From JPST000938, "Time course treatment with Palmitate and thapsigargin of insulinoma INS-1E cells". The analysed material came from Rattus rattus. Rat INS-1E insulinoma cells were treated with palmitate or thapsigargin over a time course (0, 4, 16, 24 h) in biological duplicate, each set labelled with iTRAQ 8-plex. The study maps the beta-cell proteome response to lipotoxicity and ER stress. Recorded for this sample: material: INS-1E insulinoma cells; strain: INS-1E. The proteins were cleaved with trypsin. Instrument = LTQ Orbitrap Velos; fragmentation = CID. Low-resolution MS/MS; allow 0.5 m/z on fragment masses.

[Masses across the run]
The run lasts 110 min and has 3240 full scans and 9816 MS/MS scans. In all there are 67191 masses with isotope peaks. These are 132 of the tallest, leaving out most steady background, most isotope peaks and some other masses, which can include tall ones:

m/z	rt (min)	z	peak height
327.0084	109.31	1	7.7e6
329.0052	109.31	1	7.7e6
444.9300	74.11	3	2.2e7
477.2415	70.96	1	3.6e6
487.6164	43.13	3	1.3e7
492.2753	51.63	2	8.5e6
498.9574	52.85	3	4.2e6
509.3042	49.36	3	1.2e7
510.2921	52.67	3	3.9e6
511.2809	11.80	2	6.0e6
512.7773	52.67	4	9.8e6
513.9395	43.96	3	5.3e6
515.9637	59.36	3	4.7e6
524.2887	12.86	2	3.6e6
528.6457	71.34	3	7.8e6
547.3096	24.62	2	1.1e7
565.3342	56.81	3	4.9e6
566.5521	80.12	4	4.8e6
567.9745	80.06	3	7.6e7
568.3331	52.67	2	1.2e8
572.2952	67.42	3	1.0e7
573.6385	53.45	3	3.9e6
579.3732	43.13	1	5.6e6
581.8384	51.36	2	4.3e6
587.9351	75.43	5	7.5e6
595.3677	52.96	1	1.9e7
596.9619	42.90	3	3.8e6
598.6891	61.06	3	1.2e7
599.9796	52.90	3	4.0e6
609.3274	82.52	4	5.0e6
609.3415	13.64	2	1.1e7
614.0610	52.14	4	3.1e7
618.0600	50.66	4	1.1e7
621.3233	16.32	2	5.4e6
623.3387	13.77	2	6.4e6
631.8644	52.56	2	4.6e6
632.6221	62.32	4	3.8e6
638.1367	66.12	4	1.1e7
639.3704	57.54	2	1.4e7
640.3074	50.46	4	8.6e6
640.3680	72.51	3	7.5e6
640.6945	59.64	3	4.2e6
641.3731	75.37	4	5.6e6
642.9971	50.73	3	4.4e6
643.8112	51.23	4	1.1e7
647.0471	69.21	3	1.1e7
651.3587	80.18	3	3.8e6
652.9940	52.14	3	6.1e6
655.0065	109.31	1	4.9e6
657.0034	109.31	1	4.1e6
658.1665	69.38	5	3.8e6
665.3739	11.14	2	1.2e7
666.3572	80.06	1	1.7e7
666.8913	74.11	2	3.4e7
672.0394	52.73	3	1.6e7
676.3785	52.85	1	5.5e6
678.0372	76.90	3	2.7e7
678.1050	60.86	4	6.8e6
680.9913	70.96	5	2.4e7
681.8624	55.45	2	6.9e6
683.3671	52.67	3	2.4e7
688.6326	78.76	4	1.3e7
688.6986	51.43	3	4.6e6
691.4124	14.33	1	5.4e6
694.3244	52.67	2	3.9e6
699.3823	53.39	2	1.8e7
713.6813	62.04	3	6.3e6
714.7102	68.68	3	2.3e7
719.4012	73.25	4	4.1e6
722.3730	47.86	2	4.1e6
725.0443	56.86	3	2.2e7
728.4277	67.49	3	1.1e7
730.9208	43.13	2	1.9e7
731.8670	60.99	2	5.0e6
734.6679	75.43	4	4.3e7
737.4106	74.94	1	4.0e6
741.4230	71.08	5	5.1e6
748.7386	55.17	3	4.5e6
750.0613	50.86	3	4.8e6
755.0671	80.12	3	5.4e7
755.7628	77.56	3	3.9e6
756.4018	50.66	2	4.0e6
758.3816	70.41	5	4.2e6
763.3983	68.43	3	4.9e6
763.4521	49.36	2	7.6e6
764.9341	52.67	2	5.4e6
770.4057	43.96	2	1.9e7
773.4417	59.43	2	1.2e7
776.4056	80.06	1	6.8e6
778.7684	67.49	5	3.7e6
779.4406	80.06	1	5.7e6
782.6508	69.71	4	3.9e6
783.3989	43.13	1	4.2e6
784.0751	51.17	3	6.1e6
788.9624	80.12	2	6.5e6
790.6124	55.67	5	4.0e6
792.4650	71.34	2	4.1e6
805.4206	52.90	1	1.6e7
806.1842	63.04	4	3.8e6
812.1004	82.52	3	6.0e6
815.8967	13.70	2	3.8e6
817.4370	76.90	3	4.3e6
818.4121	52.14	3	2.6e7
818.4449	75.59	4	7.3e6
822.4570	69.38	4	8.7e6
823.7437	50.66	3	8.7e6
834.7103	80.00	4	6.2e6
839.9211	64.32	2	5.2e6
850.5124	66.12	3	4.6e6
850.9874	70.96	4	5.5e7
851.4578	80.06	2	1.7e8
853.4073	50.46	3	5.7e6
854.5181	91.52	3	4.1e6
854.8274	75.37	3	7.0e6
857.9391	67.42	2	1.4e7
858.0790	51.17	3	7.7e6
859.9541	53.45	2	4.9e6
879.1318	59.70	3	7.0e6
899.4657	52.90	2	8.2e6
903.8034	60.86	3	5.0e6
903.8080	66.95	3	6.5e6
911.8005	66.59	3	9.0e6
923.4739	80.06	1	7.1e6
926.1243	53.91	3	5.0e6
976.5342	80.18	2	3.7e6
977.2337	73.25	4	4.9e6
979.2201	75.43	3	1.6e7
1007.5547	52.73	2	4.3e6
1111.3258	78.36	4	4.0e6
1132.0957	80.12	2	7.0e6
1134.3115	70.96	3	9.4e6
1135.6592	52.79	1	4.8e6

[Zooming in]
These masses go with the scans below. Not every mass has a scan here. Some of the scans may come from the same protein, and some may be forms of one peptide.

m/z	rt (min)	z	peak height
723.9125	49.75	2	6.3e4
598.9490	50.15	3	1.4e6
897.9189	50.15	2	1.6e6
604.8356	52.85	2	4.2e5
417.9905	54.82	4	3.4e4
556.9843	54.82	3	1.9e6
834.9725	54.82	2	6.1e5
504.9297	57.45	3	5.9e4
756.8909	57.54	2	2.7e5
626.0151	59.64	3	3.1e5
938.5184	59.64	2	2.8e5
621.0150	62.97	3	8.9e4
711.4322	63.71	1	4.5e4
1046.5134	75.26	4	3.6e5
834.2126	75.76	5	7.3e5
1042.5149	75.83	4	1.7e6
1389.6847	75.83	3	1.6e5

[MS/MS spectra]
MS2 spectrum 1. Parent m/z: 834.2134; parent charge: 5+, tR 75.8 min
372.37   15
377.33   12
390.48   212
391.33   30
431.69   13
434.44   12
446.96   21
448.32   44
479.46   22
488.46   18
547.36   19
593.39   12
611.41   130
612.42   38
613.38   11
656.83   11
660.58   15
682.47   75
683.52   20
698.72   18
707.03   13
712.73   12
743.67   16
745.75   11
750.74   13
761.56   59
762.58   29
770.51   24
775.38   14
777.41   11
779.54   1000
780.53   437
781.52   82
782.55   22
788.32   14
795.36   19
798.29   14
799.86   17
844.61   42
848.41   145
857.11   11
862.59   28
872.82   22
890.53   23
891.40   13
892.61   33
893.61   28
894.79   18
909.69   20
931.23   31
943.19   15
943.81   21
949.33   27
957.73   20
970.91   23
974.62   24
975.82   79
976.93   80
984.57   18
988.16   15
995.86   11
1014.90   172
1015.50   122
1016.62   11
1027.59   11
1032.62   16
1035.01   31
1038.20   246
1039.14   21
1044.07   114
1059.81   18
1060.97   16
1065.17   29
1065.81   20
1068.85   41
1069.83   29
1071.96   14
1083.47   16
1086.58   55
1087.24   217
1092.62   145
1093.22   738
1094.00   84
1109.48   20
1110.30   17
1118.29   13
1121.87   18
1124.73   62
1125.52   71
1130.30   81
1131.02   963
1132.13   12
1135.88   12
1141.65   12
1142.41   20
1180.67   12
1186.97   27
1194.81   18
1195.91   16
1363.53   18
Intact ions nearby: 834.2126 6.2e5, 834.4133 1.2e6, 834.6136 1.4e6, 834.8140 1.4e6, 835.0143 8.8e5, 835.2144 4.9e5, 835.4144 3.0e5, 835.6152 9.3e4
Top candidate: [iTRAQ8plex]-ELLDSLPM[Oxidation]DAYTHGC[Carbamidomethyl]ILHPELTVDSM[Oxidation]IPAYATTR
Estimated confidence: 0.98
Assignments: 779.54 -> y7, 780.53 -> y7 M+1, 390.48 -> y7(2+), 1014.90 -> b24(3+), 1092.62 -> b26(3+), 611.41 -> y5, 1130.30 -> b27(3+), 682.47 -> y6, 761.56 -> y7-H2O, 448.32 -> y4, 844.61 -> b5-H2O, 612.42 -> y5 M+1, 892.61 -> y8, 762.58 -> y7-H2O M+1, 862.59 -> b5, 446.96 -> y8(2+), 957.73 -> b6-H2O, 683.52 -> y6 M+1

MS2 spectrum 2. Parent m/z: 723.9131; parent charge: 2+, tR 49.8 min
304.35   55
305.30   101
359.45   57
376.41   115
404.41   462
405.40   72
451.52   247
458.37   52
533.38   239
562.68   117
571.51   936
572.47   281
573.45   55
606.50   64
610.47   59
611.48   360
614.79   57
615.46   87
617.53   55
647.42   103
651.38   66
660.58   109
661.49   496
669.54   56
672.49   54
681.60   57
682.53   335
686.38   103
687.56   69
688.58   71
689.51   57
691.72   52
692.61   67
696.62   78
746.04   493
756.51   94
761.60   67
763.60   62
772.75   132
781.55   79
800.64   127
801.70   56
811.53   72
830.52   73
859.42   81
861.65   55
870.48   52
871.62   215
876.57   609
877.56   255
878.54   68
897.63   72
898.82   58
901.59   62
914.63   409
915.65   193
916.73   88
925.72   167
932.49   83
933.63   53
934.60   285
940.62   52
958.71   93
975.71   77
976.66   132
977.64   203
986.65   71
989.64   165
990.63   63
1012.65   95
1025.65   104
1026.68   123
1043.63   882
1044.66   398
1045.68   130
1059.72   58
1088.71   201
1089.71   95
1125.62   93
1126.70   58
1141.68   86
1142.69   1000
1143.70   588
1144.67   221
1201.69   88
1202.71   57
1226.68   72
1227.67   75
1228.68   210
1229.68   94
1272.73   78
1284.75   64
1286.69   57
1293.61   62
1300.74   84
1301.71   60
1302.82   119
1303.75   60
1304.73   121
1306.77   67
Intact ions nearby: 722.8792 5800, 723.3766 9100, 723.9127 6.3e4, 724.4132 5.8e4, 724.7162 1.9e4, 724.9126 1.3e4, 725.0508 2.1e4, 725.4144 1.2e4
Top candidate: [iTRAQ8plex]-VENNDLVIAR
Estimated confidence: 0.99
Assignments: 571.51 -> y5, 1043.63 -> y9, 876.57 -> b5, 404.41 -> b1, 914.63 -> y8, 1044.66 -> y9 M+1, 572.47 -> y5 M+1, 877.56 -> b5 M+1, 533.38 -> b2, 1088.71 -> b7, 915.65 -> y8 M+1, 989.64 -> b6, 800.64 -> y7, 1026.68 -> y9-NH3, 376.41 -> a1, 1025.65 -> y9-H2O, 647.42 -> b3, 686.38 -> y6, 1089.71 -> b7 M+1, 1201.69 -> b8, 1272.73 -> b9, 405.40 -> b1 M+1, 897.63 -> y8-NH3, 761.60 -> b4, 990.63 -> b6 M+1, 1202.71 -> b8 M+1, 359.45 -> y3, 669.54 -> y6-NH3, 801.70 -> y7 M+1, 458.37 -> y4

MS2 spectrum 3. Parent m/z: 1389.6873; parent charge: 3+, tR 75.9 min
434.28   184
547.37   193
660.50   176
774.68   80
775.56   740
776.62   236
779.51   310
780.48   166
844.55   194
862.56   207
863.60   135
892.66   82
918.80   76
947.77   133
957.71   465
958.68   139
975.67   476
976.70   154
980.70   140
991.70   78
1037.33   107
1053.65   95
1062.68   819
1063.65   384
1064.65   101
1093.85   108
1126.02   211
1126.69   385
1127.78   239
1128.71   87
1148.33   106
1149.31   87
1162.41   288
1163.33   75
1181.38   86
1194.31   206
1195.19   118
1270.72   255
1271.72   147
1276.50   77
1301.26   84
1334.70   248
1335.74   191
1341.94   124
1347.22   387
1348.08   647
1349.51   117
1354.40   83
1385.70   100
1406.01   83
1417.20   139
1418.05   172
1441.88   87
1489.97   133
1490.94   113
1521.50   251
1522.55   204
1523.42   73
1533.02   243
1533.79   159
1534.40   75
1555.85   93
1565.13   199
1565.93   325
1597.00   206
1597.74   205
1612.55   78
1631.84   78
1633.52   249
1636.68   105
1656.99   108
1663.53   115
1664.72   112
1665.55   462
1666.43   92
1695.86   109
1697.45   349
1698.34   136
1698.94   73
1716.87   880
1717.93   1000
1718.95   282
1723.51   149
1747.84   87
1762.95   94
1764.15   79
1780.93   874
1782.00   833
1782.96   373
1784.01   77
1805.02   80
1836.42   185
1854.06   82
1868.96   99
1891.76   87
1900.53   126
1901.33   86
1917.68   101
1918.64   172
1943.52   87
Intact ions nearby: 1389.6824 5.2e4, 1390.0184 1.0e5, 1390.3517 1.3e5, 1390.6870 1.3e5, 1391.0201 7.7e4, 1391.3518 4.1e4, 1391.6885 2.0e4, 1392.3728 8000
The same neutral mass as scan 1, at another charge and at about the same time. Shared peaks include scan 1's b5, y7 and y8.
Top candidate: [iTRAQ8plex]-ELLDSLPM[Oxidation]DAYTHGC[Carbamidomethyl]ILHPELTVDSM[Oxidation]IPAYATTR
Estimated confidence: 0.90
Assignments: 1780.93 -> y16, 1782.00 -> y16 M+1, 775.56 -> b4, 975.67 -> b6, 957.71 -> b6-H2O, 1126.69 -> y10, 779.51 -> y7, 1521.50 -> b24(2+), 1334.70 -> b9, 1127.78 -> y10 M+1, 776.62 -> b4 M+1, 862.56 -> b5, 1597.00 -> y28(2+), 1194.31 -> b18(2+), 1565.13 -> b25(2+), 844.55 -> b5-H2O, 547.37 -> b2, 1335.74 -> b9 M+1, 434.28 -> b1, 660.50 -> b3, 780.48 -> y7 M+1, 976.70 -> b6 M+1, 958.68 -> b6-H2O M+1, 1417.20 -> y25(2+), 863.60 -> b5 M+1, 1762.95 -> y16-H2O, 1555.85 -> b25-H2O(2+), 1441.88 -> y13, 1181.38 -> y21(2+), 892.66 -> y8

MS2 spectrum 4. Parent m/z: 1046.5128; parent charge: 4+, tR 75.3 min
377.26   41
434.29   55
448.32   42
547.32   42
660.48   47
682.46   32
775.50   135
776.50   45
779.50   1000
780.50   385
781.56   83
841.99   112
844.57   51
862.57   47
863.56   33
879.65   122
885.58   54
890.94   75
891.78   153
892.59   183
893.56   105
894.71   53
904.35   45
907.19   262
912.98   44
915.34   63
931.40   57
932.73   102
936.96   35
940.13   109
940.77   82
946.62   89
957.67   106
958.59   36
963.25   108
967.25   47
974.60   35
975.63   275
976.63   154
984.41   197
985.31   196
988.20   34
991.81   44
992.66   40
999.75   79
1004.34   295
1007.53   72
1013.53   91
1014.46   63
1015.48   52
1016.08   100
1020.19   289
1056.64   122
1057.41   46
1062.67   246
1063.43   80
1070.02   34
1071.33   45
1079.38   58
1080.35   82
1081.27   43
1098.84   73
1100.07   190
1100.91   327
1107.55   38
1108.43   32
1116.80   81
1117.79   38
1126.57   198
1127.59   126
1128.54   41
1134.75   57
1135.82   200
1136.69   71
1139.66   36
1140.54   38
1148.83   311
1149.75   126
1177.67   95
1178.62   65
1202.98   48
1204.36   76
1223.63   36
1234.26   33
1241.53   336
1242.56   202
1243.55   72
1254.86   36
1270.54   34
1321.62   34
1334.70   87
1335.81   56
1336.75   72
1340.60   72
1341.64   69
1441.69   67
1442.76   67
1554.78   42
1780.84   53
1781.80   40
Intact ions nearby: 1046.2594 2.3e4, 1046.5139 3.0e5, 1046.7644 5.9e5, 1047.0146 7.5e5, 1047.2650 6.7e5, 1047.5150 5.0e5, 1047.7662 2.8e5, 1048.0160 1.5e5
Relative to scan 3, this peptide measures about 15.98 Da heavier. Shared peaks include that scan's b4, b5, b6, y7, y8, y10, y13 and y16.
Top candidate: [iTRAQ8plex]-ELLDSLPM[Dioxidation]DAYTHGC[Carbamidomethyl]ILHPELTVDSM[Oxidation]IPAYATTR
Estimated confidence: 0.80
Alternatives: other - 0.20
Assignments: 779.50 -> y7, 780.50 -> y7 M+1, 1241.53 -> y11, 1020.19 -> b24(3+), 975.63 -> b6, 1242.56 -> y11 M+1, 1135.82 -> b27(3+), 1126.57 -> y10, 892.59 -> y8, 976.63 -> b6 M+1, 775.50 -> b4, 1127.59 -> y10 M+1, 957.67 -> b6-H2O, 893.56 -> y8 M+1, 1016.08 -> y18(2+), 940.77 -> b14(2+), 890.94 -> y16(2+), 1442.76 -> y13 M+1, 1441.69 -> y13, 434.29 -> b1, 1780.84 -> y16, 844.57 -> b5-H2O, 660.48 -> b3, 862.57 -> b5, 776.50 -> b4 M+1, 448.32 -> y4, 1554.78 -> y14, 547.32 -> b2, 377.26 -> y3, 1781.80 -> y16 M+1, 1223.63 -> y11-H2O, 958.59 -> b6-H2O M+1, 863.56 -> b5 M+1, 682.46 -> y6

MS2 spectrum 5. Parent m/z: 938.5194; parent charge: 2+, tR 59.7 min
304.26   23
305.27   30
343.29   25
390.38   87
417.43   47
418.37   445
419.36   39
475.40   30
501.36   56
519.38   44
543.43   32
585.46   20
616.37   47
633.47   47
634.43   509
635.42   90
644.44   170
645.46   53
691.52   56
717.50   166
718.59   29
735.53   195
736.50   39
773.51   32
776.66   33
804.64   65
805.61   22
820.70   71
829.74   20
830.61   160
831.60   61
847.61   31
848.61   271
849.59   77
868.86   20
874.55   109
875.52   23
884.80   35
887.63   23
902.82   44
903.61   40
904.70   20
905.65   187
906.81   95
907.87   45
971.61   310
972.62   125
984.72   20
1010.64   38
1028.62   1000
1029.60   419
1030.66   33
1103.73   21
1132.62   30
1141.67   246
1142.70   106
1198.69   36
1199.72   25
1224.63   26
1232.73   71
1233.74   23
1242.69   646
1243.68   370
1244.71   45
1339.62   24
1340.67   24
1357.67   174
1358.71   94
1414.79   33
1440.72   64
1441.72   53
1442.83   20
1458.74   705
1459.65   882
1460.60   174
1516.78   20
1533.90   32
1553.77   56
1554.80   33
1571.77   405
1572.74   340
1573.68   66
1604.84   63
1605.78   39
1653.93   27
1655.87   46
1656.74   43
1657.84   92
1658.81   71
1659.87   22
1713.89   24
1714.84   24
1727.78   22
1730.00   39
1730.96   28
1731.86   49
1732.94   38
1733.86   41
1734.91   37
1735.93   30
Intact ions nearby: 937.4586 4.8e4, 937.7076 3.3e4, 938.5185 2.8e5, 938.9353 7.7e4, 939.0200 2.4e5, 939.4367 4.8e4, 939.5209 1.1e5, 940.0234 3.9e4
Top candidate: [iTRAQ8plex]-ITDTIGPTETSIAPR
Estimated confidence: 0.99
Assignments: 1028.62 -> y10, 1458.74 -> y14, 1242.69 -> y12, 634.43 -> b3, 418.37 -> b1, 1029.60 -> y10 M+1, 1243.68 -> y12 M+1, 971.61 -> y9, 848.61 -> b5, 1141.67 -> y11, 735.53 -> b4, 905.65 -> b6, 1357.67 -> y13, 644.44 -> y6, 717.50 -> b4-H2O, 830.61 -> b5-H2O, 972.62 -> y9 M+1, 874.55 -> y8, 1142.70 -> y11 M+1, 906.81 -> b6 M+1, 1358.71 -> y13 M+1, 635.42 -> b3 M+1, 390.38 -> a1, 849.59 -> b5 M+1, 1232.73 -> b9, 1440.72 -> y14-H2O, 1604.84 -> b13, 831.60 -> b5-H2O M+1, 501.36 -> b2-H2O, 645.46 -> y6 M+1, 616.37 -> b3-H2O, 519.38 -> b2, 736.50 -> b4 M+1, 419.36 -> b1 M+1, 1605.78 -> b13 M+1, 1010.64 -> y10-H2O, 1533.90 -> b12, 543.43 -> y5, 773.51 -> y7, 718.59 -> b4-H2O M+1, 1224.63 -> y12-H2O, 343.29 -> y3, 887.63 -> b6-H2O, 1233.74 -> b9 M+1, 875.52 -> y8 M+1, 1103.73 -> b8, 984.72 -> b7-H2O

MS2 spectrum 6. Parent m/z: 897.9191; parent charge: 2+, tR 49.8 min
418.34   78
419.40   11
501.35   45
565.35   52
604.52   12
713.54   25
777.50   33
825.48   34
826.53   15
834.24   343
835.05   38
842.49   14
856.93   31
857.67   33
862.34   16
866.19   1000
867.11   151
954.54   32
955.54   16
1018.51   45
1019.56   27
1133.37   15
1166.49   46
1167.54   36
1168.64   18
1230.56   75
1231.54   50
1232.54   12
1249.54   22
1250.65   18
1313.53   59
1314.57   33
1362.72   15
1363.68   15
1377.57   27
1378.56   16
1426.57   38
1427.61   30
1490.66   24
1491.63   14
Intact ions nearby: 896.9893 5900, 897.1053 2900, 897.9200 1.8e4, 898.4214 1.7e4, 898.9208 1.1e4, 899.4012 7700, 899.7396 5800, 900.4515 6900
Top candidate: [iTRAQ8plex]-LM[Oxidation]PDEGSM[Oxidation]YYPR
Estimated confidence: 0.90
Assignments: 418.34 -> b1, 1230.56 -> y10, 565.35 -> b2, 1231.54 -> y10 M+1, 1018.51 -> y8, 777.50 -> b4, 1377.57 -> y11, 1019.56 -> y8 M+1, 1378.56 -> y11 M+1, 419.40 -> b1 M+1

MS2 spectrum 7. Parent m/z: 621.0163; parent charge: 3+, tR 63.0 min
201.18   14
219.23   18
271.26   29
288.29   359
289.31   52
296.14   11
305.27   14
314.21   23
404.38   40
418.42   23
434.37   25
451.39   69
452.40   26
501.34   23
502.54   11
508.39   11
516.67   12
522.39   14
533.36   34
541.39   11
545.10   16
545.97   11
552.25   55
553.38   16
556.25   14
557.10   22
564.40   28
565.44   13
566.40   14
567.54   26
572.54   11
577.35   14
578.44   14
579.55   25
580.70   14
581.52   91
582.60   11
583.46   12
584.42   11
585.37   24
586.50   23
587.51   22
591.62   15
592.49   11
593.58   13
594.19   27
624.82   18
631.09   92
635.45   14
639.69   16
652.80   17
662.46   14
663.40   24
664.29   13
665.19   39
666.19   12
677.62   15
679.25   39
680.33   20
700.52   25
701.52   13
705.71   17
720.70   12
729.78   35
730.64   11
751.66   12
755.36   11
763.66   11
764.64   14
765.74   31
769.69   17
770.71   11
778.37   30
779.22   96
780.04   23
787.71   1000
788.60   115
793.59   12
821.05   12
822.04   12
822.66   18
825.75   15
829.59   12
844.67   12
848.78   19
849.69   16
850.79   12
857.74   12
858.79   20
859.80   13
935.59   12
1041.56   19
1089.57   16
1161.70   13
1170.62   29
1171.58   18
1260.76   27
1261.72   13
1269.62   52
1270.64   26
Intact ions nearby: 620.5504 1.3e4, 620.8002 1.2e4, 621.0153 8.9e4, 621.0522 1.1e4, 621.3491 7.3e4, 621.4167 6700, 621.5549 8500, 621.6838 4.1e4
Top candidate: [iTRAQ8plex]-VETLREEVPTDLR
Estimated confidence: 0.98
Assignments: 787.71 -> b11(2+), 288.29 -> y2, 631.09 -> b8(2+), 581.52 -> b7(2+), 404.38 -> b1, 665.19 -> y11(2+), 533.36 -> b2, 271.26 -> y2-NH3, 1260.76 -> b8, 700.52 -> y6, 1261.72 -> b8 M+1, 701.52 -> y6 M+1

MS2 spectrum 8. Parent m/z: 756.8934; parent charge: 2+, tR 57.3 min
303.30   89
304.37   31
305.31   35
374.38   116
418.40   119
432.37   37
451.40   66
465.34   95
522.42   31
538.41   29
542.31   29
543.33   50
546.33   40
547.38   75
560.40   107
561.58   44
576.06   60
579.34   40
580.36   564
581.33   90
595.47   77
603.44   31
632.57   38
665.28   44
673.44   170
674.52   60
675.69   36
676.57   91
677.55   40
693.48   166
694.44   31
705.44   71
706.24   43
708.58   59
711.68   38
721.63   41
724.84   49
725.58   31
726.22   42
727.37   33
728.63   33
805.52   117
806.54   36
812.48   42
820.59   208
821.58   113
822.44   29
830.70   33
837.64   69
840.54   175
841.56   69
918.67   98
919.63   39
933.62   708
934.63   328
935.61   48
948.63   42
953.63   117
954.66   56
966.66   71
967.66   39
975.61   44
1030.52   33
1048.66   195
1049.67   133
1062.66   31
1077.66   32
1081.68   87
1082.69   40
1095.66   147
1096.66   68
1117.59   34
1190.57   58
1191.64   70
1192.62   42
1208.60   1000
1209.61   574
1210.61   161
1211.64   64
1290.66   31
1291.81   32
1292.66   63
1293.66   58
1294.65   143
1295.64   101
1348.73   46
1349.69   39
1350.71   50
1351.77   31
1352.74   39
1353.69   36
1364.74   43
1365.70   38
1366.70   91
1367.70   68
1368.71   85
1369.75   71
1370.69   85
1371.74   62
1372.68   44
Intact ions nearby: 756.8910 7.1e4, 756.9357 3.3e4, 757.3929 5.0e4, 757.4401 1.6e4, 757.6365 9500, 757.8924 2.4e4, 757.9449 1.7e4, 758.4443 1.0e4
Top candidate: [iTRAQ8plex]-C[Carbamidomethyl]DLFIQEGAR
Estimated confidence: 0.99
Assignments: 933.62 -> y8, 580.36 -> b2, 934.63 -> y8 M+1, 820.59 -> y7, 1048.66 -> y9, 840.54 -> b4, 673.44 -> y6, 693.48 -> b3, 1049.67 -> y9 M+1, 953.63 -> b5, 821.58 -> y7 M+1, 560.40 -> y5, 465.34 -> b1, 581.33 -> b2 M+1, 303.30 -> y3, 1081.68 -> b6, 841.56 -> b4 M+1, 674.52 -> y6 M+1, 954.66 -> b5 M+1, 543.33 -> y5-NH3, 561.58 -> y5 M+1, 812.48 -> a4, 1082.69 -> b6 M+1, 432.37 -> y4, 694.44 -> b3 M+1, 542.31 -> y5-H2O

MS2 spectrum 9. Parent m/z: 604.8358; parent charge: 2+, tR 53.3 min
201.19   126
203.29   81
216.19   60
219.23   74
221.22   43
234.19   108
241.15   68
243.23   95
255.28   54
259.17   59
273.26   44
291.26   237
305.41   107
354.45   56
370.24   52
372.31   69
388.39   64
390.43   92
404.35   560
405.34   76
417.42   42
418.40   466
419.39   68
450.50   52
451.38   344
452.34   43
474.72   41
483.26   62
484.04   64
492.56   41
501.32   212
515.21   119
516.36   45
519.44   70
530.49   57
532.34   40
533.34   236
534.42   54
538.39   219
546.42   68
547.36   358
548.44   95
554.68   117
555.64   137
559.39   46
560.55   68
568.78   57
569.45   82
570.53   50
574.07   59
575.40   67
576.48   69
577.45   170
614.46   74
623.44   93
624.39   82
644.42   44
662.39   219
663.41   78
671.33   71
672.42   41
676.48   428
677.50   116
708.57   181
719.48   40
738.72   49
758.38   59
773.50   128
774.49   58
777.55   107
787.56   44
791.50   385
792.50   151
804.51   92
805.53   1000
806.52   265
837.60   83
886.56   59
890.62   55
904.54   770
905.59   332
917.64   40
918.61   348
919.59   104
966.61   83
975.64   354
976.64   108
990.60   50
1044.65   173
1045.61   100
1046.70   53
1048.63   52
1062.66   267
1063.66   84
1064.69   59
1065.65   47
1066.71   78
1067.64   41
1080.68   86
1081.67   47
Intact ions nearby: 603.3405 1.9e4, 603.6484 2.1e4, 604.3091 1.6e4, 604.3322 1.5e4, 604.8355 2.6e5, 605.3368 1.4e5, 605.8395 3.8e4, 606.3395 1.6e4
Top candidate: no peptide assigned

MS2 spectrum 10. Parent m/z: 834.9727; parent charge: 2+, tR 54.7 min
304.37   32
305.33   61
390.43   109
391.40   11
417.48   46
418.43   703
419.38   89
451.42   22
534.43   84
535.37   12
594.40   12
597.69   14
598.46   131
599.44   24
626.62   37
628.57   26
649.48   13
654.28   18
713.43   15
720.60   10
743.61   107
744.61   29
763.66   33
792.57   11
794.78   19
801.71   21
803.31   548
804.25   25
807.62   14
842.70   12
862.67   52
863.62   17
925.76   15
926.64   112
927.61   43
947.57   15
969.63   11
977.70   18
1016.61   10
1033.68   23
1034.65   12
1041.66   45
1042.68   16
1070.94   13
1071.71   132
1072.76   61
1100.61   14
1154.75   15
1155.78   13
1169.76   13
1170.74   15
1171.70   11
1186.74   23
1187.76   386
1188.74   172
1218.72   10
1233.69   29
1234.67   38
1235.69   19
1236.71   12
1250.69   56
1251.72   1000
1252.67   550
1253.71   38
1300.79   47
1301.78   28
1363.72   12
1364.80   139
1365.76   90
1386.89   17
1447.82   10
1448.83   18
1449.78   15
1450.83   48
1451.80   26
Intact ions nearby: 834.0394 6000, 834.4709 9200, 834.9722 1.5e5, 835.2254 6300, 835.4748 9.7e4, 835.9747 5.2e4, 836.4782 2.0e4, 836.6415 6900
Top candidate: [iTRAQ8plex]-IPLDVNDM[Oxidation]K[iTRAQ8plex]
Estimated confidence: 0.99
Assignments: 1251.72 -> y8, 418.43 -> b1, 1252.67 -> y8 M+1, 1071.71 -> b7, 598.46 -> y2, 926.64 -> y5, 390.43 -> a1, 743.61 -> b4, 419.38 -> b1 M+1, 1072.76 -> b7 M+1, 1041.66 -> y6, 927.61 -> y5 M+1, 1234.67 -> y8-NH3, 626.62 -> y8(2+), 744.61 -> b4 M+1, 1233.69 -> y8-H2O, 628.57 -> b3, 599.44 -> y2 M+1, 451.42 -> y1, 1235.69 -> y8-NH3 M+1, 1042.68 -> y6 M+1

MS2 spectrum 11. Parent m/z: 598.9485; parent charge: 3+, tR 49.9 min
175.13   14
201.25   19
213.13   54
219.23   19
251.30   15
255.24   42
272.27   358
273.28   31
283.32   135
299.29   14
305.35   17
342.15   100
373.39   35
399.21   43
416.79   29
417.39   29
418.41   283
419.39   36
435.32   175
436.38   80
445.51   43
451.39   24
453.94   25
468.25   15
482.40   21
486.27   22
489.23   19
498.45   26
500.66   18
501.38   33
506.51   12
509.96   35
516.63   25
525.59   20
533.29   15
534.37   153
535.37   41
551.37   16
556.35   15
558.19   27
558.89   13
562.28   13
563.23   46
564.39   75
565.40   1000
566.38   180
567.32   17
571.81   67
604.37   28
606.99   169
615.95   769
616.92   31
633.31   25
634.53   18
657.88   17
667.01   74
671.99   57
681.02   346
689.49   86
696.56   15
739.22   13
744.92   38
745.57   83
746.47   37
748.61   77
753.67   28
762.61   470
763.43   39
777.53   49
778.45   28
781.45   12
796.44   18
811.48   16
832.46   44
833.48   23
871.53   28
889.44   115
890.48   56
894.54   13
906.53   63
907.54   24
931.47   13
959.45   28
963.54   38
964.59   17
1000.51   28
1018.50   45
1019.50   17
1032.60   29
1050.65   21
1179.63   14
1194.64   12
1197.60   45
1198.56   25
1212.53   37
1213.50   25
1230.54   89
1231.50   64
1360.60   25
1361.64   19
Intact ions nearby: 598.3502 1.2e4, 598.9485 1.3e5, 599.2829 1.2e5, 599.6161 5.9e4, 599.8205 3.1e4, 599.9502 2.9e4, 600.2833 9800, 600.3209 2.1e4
The same neutral mass as scan 6, at another charge and at about the same time. Recurring here: that scan's b1, b2, b4, y8 and y10.
Top candidate: [iTRAQ8plex]-LM[Oxidation]PDEGSM[Oxidation]YYPR
Estimated confidence: 0.99
Assignments: 565.40 -> b2, 615.95 -> y10(2+), 762.61 -> b10(2+), 272.27 -> y2, 681.02 -> b9(2+), 418.41 -> b1, 566.38 -> b2 M+1, 435.32 -> y3, 606.99 -> y10-H2O(2+), 283.32 -> b2(2+), 889.44 -> y7, 1230.54 -> y10, 689.49 -> y11(2+), 745.57 -> y5, 1231.50 -> y10 M+1, 906.53 -> b5, 890.48 -> y7 M+1, 777.53 -> b4, 1018.50 -> y8, 1197.60 -> b8, 832.46 -> y6, 445.51 -> y7(2+), 255.24 -> y2-NH3, 963.54 -> b6, 746.47 -> y5 M+1, 1212.53 -> y10-H2O, 419.39 -> b1 M+1, 373.39 -> y5(2+), 509.96 -> y8(2+), 1032.60 -> b7-H2O, 416.79 -> y6(2+), 778.45 -> b4 M+1, 1000.51 -> y8-H2O, 1213.50 -> y10-H2O M+1, 1198.56 -> b8 M+1, 907.54 -> b5 M+1, 833.48 -> y6 M+1, 482.40 -> b6(2+), 1050.65 -> b7, 1019.50 -> y8 M+1, 964.59 -> b6 M+1

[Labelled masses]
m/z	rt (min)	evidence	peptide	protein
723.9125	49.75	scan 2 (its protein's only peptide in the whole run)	[iTRAQ8plex]-VENNDLVIAR	Pals2 (rests on one peptide)
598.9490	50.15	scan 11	[iTRAQ8plex]-LM[Oxidation]PDEGSM[Oxidation]YYPR	Gdap1
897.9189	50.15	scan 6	[iTRAQ8plex]-LM[Oxidation]PDEGSM[Oxidation]YYPR	Gdap1
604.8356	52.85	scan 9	unknown	-
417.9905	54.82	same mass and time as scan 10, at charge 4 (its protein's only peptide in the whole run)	[iTRAQ8plex]-IPLDVNDM[Oxidation]K[iTRAQ8plex]	Nfs1 (rests on one peptide)
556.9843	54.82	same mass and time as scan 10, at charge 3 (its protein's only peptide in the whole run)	[iTRAQ8plex]-IPLDVNDM[Oxidation]K[iTRAQ8plex]	Nfs1 (rests on one peptide)
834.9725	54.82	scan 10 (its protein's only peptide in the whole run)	[iTRAQ8plex]-IPLDVNDM[Oxidation]K[iTRAQ8plex]	Nfs1 (rests on one peptide)
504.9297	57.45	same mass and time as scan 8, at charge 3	[iTRAQ8plex]-C[Carbamidomethyl]DLFIQEGAR	Glyr1
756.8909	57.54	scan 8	[iTRAQ8plex]-C[Carbamidomethyl]DLFIQEGAR	Glyr1
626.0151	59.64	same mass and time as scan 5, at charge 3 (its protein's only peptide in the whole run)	[iTRAQ8plex]-ITDTIGPTETSIAPR	Bmp2k (rests on one peptide)
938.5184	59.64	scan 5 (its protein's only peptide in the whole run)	[iTRAQ8plex]-ITDTIGPTETSIAPR	Bmp2k (rests on one peptide)
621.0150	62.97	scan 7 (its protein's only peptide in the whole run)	[iTRAQ8plex]-VETLREEVPTDLR	Bsdc1 (rests on one peptide)
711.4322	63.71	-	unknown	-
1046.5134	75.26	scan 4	[iTRAQ8plex]-ELLDSLPM[Dioxidation]DAYTHGC[Carbamidomethyl]ILHPELTVDSM[Oxidation]IPAYATTR (uncertain)	Gdap1, if the peptide is right
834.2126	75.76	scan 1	[iTRAQ8plex]-ELLDSLPM[Oxidation]DAYTHGC[Carbamidomethyl]ILHPELTVDSM[Oxidation]IPAYATTR	Gdap1
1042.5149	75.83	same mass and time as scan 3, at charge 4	[iTRAQ8plex]-ELLDSLPM[Oxidation]DAYTHGC[Carbamidomethyl]ILHPELTVDSM[Oxidation]IPAYATTR	Gdap1
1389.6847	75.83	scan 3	[iTRAQ8plex]-ELLDSLPM[Oxidation]DAYTHGC[Carbamidomethyl]ILHPELTVDSM[Oxidation]IPAYATTR	Gdap1

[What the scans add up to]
- Scans 1, 3, 6 and 11: 2 peptides of Ganglioside-induced differentiation-associated protein 1 (Gdap1, D4A5X7, Rattus norvegicus). These scans cover residues 173-184 and 190-223 of its 422 residues. Scan 4 may belong here too.